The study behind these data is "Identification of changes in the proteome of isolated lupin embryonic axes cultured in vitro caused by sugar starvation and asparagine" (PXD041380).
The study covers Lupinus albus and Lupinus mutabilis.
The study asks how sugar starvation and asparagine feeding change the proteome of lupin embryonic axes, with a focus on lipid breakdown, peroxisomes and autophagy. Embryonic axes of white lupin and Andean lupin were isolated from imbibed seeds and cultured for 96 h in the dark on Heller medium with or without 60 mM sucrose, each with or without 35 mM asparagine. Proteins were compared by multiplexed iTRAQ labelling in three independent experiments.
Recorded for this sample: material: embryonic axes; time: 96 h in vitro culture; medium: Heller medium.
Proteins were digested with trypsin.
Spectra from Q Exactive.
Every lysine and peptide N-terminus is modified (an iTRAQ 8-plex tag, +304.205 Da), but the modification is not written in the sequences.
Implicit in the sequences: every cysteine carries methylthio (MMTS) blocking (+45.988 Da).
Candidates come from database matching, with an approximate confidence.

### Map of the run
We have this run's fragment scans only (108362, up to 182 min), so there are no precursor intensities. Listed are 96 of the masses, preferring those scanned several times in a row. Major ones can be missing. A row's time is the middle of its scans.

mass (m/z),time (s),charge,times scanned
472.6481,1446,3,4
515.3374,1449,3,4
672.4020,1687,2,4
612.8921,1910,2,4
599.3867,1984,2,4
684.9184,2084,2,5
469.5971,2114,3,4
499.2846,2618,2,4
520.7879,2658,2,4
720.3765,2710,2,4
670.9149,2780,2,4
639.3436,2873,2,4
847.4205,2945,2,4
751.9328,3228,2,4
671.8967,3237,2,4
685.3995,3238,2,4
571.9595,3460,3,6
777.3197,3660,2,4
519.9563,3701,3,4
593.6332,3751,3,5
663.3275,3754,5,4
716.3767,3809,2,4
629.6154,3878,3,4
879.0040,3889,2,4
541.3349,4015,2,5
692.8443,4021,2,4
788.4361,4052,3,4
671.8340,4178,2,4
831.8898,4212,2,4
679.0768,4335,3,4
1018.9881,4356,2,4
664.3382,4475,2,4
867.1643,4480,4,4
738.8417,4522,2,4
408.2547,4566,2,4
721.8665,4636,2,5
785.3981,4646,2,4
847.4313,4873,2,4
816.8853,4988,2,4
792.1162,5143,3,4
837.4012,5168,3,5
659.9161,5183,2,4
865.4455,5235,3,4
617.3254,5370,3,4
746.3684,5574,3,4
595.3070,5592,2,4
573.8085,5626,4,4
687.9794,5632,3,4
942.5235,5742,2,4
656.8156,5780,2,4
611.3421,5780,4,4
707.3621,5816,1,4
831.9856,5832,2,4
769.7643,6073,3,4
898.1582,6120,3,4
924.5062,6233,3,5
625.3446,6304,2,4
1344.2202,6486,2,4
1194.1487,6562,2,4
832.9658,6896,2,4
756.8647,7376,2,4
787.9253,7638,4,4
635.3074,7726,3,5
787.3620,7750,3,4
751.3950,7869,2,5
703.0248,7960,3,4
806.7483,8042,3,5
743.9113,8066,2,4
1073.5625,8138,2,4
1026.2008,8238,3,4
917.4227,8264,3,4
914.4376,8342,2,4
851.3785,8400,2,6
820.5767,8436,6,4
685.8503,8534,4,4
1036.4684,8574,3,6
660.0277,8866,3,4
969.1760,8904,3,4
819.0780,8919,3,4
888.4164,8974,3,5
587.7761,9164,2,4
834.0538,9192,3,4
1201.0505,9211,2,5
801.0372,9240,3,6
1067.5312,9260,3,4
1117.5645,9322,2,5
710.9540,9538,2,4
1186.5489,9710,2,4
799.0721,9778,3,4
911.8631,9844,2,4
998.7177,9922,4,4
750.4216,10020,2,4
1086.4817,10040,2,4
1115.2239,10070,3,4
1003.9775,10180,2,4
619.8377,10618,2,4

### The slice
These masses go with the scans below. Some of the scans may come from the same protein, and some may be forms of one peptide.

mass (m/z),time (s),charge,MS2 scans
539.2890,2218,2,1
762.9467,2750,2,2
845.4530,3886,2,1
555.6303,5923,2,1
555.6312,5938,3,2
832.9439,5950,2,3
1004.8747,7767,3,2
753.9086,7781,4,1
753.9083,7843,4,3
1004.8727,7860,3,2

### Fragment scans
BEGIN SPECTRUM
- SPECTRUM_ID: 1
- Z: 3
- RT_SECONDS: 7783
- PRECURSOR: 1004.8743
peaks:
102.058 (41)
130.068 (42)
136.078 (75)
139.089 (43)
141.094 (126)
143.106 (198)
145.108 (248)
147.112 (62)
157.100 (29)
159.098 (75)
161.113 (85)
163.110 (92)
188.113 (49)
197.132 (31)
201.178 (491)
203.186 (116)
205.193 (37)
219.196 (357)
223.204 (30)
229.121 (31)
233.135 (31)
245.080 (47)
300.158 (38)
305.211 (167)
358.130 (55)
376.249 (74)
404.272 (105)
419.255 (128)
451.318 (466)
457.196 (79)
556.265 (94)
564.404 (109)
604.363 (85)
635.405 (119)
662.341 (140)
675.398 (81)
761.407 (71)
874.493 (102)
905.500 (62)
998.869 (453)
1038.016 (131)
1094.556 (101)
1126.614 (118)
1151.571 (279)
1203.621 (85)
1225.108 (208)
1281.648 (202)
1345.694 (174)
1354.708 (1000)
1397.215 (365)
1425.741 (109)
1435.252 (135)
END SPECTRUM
Putative IDs:
1) NNEVLAEEISERDEAALNFLK: high, 99%
Explained peaks:
305.21 → tag ion
419.26 → b1
451.32 → y1
564.40 → y2
662.34 → b3
761.41 → b4
874.49 → b5
905.50 → y13++
998.87 → precursor-H2O+++
1038.02 → b16++
1094.56 → b17++
1126.61 → y17++
1151.57 → b18++
1203.62 → b8
1225.11 → b19++
1281.65 → b20++

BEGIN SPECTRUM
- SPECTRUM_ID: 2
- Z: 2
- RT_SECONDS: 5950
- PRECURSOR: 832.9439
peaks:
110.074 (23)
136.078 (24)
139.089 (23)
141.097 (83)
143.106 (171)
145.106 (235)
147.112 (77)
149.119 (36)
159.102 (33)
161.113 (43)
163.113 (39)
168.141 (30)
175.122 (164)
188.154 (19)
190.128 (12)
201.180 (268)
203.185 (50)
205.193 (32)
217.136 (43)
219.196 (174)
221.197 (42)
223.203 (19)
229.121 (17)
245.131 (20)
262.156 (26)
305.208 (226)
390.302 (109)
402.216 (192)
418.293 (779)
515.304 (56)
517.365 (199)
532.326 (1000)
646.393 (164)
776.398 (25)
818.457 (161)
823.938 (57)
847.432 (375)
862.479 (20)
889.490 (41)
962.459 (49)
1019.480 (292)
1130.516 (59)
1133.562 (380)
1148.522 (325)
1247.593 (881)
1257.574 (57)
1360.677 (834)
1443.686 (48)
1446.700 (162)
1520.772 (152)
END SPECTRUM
Putative IDs:
1) IVEGDAEDLPFR: high, 99%
Explained peaks:
175.12 → y1
245.13 → int PF
390.30 → a1
402.22 → y3-NH3
418.29 → b1
515.30 → y4-NH3
517.37 → b2
532.33 → y4
776.40 → y6
818.46 → b5
823.94 → precursor-H2O++
847.43 → y7
889.49 → b6
962.46 → y8
1019.48 → y9
1130.52 → y10-H2O
1133.56 → b8
1148.52 → y10
1247.59 → y11

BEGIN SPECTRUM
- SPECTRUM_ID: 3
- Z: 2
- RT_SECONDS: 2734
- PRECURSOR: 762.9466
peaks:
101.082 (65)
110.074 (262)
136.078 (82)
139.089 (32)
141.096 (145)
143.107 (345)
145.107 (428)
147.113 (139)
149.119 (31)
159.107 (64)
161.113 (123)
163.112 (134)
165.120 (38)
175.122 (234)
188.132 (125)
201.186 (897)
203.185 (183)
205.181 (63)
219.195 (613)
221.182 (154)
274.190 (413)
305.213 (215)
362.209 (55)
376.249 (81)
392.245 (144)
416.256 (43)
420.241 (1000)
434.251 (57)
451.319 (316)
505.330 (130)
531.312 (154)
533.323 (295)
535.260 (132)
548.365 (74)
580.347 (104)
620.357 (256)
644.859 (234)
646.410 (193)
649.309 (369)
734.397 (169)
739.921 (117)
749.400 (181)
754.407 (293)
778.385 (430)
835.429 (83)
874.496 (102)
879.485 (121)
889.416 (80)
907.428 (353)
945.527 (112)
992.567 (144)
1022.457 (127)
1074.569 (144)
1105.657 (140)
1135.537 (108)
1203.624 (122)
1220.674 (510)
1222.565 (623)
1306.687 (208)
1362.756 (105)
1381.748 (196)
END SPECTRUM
Putative IDs:
1) DILNNAEK: high, 99%
Explained peaks:
305.21 → tag ion
392.25 → a1
420.24 → b1
451.32 → y1
505.33 → a2
533.32 → b2
646.41 → b3
874.50 → b5
879.49 → y5
945.53 → b6
992.57 → y6
1074.57 → b7
1105.66 → y7

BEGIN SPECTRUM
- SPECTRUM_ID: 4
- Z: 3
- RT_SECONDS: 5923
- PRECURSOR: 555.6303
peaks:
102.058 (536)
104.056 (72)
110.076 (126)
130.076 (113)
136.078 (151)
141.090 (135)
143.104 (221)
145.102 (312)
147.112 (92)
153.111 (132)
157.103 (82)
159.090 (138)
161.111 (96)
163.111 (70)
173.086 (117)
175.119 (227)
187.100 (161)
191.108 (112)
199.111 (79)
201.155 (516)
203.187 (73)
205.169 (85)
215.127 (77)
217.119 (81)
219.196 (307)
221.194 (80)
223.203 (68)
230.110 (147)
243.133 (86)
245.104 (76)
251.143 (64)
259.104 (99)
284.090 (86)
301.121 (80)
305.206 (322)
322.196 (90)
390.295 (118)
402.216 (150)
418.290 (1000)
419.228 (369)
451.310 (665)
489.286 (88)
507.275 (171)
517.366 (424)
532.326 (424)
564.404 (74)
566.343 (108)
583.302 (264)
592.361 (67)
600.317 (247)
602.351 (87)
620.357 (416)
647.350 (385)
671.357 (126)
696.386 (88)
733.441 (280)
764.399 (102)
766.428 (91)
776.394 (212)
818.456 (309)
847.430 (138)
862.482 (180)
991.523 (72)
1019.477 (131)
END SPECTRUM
Same neutral mass as scan 2, in a different charge state and at about the same time. The peaks in common include that scan's b2, b5, y1, y4, y6, y7 and y9.
Putative IDs:
1) IVEGDAEDLPFR: high, 99%
Explained peaks:
175.12 → y1
402.22 → y3-NH3
517.37 → b2
532.33 → y4
647.35 → y5
776.39 → y6
818.46 → b5
847.43 → y7
1019.48 → y9
Likely interfering peptide: DSLLEEACK [z=3] - b2 507.28, y2 600.32, b3 620.36, b4 733.44, b5 862.48, b6 991.52

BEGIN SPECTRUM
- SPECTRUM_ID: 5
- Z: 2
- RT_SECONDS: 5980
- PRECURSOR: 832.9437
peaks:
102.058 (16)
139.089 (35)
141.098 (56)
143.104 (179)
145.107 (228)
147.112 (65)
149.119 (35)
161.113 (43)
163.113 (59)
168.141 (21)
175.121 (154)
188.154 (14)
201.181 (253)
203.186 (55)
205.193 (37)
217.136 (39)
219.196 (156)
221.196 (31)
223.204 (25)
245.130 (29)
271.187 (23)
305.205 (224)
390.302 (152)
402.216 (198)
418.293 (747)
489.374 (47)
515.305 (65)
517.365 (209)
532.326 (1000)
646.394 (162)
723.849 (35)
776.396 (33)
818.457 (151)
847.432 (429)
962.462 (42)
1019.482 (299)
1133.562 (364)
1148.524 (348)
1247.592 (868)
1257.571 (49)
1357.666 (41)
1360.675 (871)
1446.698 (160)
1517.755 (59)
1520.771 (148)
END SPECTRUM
Same precursor as scan 2. Shared peaks include scan 2's y1, y4, y6, y7, y8, y9, y10 and y11.
Putative IDs:
1) IVEGDAEDLPFR: high, 99%
Explained peaks:
175.12 → y1
217.14 → int PF-CO
245.13 → int PF
390.30 → a1
402.22 → y3-NH3
418.29 → b1
489.37 → a2
517.37 → b2
532.33 → y4
776.40 → y6
818.46 → b5
847.43 → y7
962.46 → y8
1019.48 → y9
1133.56 → b8
1148.52 → y10
1247.59 → y11

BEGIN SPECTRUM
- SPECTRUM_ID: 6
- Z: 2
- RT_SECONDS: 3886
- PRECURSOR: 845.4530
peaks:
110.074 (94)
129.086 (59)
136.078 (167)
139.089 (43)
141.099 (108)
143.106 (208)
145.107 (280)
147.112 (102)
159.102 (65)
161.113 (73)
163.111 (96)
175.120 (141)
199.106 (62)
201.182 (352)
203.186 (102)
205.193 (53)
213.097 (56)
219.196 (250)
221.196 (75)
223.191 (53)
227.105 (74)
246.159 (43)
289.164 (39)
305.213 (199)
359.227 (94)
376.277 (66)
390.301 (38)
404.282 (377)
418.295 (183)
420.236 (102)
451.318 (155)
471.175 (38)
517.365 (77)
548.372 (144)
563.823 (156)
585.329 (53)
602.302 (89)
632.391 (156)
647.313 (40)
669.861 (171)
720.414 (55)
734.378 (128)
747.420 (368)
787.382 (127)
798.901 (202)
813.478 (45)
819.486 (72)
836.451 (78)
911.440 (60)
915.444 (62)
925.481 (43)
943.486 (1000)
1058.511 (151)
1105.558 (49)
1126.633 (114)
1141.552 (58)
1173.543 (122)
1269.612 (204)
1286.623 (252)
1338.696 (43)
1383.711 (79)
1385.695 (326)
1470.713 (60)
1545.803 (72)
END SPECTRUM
Putative IDs:
1) VLDDPSSSPEALR: high, 99%
Explained peaks:
175.12 → y1
305.21 → tag ion
404.28 → b1
517.37 → b2
632.39 → b3
747.42 → b4
836.45 → precursor-H2O++
925.48 → y9-H2O
943.49 → y9
1058.51 → y10
1173.54 → y11
1286.62 → y12

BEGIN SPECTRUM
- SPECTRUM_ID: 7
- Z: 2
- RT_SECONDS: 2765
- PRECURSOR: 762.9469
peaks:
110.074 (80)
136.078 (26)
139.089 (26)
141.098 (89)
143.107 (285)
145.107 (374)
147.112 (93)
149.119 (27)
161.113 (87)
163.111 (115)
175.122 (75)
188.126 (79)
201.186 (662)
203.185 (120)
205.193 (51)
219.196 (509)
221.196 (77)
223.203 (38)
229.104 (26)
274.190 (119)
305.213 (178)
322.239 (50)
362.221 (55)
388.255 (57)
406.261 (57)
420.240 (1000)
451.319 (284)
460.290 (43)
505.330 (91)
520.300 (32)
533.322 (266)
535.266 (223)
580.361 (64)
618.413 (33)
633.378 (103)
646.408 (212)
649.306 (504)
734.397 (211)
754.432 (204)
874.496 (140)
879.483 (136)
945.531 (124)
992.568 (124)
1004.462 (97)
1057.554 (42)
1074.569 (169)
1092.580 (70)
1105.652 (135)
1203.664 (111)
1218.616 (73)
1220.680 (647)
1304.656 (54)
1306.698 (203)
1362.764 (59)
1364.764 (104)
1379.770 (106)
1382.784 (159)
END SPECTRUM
The same precursor as scan 3. Shared peaks include scan 3's b3, b5, b6, b7, y1, y5, y6 and y7.
Putative IDs:
1) DILNNAEK: high, 99%
Explained peaks:
305.21 → tag ion
420.24 → b1
451.32 → y1
505.33 → a2
533.32 → b2
580.36 → y2
618.41 → a3
646.41 → b3
754.43 → precursor-NH3++
874.50 → b5
879.48 → y5
945.53 → b6
992.57 → y6
1057.55 → b7-NH3
1074.57 → b7
1105.65 → y7

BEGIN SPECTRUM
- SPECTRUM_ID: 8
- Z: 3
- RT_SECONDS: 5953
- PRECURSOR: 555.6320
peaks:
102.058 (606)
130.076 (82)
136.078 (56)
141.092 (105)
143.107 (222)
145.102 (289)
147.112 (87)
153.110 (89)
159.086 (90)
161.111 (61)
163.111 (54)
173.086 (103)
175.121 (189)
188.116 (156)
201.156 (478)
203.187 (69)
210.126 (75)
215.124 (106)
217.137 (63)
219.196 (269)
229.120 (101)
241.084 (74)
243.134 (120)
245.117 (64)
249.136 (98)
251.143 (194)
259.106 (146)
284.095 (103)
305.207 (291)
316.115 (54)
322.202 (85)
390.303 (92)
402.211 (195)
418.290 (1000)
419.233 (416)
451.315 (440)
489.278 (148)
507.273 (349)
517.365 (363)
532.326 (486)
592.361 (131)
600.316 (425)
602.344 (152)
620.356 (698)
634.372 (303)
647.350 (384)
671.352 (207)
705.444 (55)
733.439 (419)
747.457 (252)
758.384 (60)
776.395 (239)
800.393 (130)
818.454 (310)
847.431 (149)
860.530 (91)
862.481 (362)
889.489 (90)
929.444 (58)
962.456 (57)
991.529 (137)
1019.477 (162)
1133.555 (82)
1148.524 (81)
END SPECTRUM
The same neutral mass as scan 2, in a different charge state and at about the same time. Shared peaks include scan 2's b8, y1, y4, y6, y7, y8, y9 and y10.
Putative IDs:
1) IVEGDAEDLPFR: high, 99%
Explained peaks:
175.12 → y1
210.13 → y3++
316.12 → int DAE
390.30 → a1
402.21 → y3-NH3
418.29 → b1
419.23 → y3
517.37 → b2
532.33 → y4
647.35 → y5
758.38 → y6-H2O
776.40 → y6
818.45 → b5
847.43 → y7
889.49 → b6
962.46 → y8
1019.48 → y9
1133.56 → b8
1148.52 → y10
Likely interfering peptide: DSLLEEACK [z=3] - y1 451.32, b2 507.27, y2 600.32, b3 620.36, y3 671.35, b4 733.44, y4 800.39, b5 862.48, b6 991.53

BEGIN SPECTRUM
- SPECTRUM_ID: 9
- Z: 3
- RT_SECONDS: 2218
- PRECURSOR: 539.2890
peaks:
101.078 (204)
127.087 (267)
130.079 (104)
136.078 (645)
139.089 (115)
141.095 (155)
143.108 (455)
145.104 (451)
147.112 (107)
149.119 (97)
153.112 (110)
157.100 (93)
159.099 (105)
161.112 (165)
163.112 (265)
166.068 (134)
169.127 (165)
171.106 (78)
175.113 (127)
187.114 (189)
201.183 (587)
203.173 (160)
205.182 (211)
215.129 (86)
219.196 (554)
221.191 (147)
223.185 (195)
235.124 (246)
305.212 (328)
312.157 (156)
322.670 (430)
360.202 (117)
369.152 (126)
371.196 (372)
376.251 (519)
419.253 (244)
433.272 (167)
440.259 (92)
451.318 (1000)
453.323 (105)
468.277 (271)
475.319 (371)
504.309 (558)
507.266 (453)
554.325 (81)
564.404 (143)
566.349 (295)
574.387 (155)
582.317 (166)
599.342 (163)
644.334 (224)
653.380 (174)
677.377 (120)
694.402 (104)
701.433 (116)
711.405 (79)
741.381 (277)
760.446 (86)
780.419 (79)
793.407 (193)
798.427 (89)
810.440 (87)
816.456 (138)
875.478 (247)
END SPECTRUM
Putative IDs:
1) AVVADDPHFQGR: high, 99%
Explained peaks:
305.21 → tag ion
322.67 → y5++
360.20 → y3
371.20 → y6++
376.25 → b1
475.32 → b2
507.27 → y4
574.39 → b3
644.33 → y5
741.38 → y6
760.45 → b5
875.48 → b6

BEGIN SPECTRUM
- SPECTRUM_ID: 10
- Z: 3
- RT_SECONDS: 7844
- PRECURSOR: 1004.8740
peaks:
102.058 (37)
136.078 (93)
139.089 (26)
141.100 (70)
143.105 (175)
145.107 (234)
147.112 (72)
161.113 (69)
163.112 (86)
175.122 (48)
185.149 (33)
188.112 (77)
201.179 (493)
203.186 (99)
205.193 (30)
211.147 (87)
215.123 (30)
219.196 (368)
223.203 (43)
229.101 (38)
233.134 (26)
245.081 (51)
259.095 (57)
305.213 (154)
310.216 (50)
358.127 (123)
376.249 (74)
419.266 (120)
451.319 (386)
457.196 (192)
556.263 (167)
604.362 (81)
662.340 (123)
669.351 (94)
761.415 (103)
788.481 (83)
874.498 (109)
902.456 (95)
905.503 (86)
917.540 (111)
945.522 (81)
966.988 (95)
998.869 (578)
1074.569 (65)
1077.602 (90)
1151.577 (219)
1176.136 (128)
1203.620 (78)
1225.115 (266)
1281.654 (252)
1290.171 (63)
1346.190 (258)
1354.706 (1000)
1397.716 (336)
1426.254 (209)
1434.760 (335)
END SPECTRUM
Same precursor as scan 1. Shared peaks include that scan's b4, b5, b8, b18++, b19++, b20++, y1 and y13++.
Putative IDs:
1) NNEVLAEEISERDEAALNFLK: high, 99%
Explained peaks:
305.21 → tag ion
451.32 → y1
662.34 → b3
761.42 → b4
874.50 → b5
902.46 → b13++
905.50 → y13++
917.54 → a6
945.52 → b6
966.99 → b14++
998.87 → precursor-H2O+++
1074.57 → b7
1151.58 → b18++
1176.14 → y18++
1203.62 → b8
1225.12 → b19++
1281.65 → b20++

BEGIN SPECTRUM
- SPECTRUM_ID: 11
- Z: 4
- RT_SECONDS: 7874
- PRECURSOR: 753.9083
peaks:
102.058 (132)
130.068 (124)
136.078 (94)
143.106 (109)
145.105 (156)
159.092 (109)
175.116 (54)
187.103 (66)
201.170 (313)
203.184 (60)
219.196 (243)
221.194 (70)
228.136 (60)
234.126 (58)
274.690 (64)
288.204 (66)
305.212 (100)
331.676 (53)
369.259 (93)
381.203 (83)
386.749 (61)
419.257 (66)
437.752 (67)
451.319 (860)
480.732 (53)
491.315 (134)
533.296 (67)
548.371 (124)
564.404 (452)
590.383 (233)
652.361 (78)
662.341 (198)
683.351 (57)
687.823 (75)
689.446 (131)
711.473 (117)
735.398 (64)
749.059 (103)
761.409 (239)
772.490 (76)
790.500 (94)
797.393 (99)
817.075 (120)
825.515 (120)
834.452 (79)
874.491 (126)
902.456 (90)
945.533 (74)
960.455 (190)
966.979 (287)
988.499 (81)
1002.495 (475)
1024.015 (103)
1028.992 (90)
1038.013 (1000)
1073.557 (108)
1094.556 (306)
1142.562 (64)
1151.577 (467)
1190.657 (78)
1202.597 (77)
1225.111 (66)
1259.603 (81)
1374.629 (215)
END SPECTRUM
Same neutral mass as scan 1, at another charge, but 2 min later. Recurring here: scan 1's b4, b5, b16++, b17++, b18++, b19++, y1 and y2.
Putative IDs:
1) NNEVLAEEISERDEAALNFLK: high, 99%
Explained peaks:
228.14 → int LN
305.21 → tag ion
419.26 → b1
451.32 → y1
533.30 → b2
564.40 → y2
662.34 → b3
711.47 → y3
761.41 → b4
825.52 → y4
874.49 → b5
902.46 → b13++
945.53 → b6
966.98 → b14++
1002.50 → b15++
1038.01 → b16++
1094.56 → b17++
1142.56 → b18-H2O++
1151.58 → b18++
1225.11 → b19++

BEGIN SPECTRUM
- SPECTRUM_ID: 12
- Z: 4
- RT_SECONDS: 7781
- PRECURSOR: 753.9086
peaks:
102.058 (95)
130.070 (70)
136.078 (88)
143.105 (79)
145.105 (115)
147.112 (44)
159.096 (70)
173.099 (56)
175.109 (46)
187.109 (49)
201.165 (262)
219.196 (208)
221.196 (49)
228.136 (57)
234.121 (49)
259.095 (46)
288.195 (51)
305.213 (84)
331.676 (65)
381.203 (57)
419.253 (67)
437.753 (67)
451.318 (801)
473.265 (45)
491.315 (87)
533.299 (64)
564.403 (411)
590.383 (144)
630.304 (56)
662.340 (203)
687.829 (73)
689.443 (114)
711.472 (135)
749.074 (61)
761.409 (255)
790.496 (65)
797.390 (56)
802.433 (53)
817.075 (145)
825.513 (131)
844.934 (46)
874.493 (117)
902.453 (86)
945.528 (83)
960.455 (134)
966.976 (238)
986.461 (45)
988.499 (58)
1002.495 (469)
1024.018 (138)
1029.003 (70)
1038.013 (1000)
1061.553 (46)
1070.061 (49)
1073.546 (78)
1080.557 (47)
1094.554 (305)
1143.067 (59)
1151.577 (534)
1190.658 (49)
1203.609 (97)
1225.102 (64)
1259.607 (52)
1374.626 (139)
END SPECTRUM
Same precursor as scan 11, but 2 min earlier. Recurring here: that scan's b16++, b17++, b18++, b19++, y1, y2, y3 and y4.
Putative IDs:
1) NNEVLAEEISERDEAALNFLK: high, 99%
Explained peaks:
228.14 → int LN
305.21 → tag ion
419.25 → b1
451.32 → y1
533.30 → b2
564.40 → y2
662.34 → b3
711.47 → y3
761.41 → b4
825.51 → y4
844.93 → b12++
874.49 → b5
902.45 → b13++
945.53 → b6
966.98 → b14++
1002.50 → b15++
1029.00 → b16-H2O++
1038.01 → b16++
1061.55 → y16-NH3++
1070.06 → y16++
1094.55 → b17++
1143.07 → b18-NH3++
1151.58 → b18++
1203.61 → b8
1225.10 → b19++

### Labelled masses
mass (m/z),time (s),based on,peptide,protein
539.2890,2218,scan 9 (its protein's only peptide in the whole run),AVVADDPHFQGR,alpha-amylase (A0A6A5NYE7) (rests on one peptide)
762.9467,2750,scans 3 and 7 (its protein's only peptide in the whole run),DILNNAEK,Putative tagatose-bisphosphate aldolase (A0A6A4PFF3) (rests on one peptide)
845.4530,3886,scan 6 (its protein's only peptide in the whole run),VLDDPSSSPEALR,"Putative proteasome component (PCI) domain, tetratricopeptide-like helical domain-containing protein (A0A6A4PQG2) (rests on one peptide)"
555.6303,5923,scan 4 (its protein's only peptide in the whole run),IVEGDAEDLPFR,"Putative 2-methyl-6-phytyl-1,4-hydroquinone methyltransferase (A0A6A5NEN0) (rests on one peptide)"
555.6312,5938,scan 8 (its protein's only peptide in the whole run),IVEGDAEDLPFR,"Putative 2-methyl-6-phytyl-1,4-hydroquinone methyltransferase (A0A6A5NEN0) (rests on one peptide)"
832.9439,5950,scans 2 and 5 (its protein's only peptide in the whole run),IVEGDAEDLPFR,"Putative 2-methyl-6-phytyl-1,4-hydroquinone methyltransferase (A0A6A5NEN0) (rests on one peptide)"
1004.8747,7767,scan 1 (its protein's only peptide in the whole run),NNEVLAEEISERDEAALNFLK,Putative nucleosome assembly protein (NAP) (A0A6A4PJC8) (rests on one peptide)
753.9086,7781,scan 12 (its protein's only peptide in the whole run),NNEVLAEEISERDEAALNFLK,Putative nucleosome assembly protein (NAP) (A0A6A4PJC8) (rests on one peptide)
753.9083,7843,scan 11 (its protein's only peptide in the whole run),NNEVLAEEISERDEAALNFLK,Putative nucleosome assembly protein (NAP) (A0A6A4PJC8) (rests on one peptide)
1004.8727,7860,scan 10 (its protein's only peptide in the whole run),NNEVLAEEISERDEAALNFLK,Putative nucleosome assembly protein (NAP) (A0A6A4PJC8) (rests on one peptide)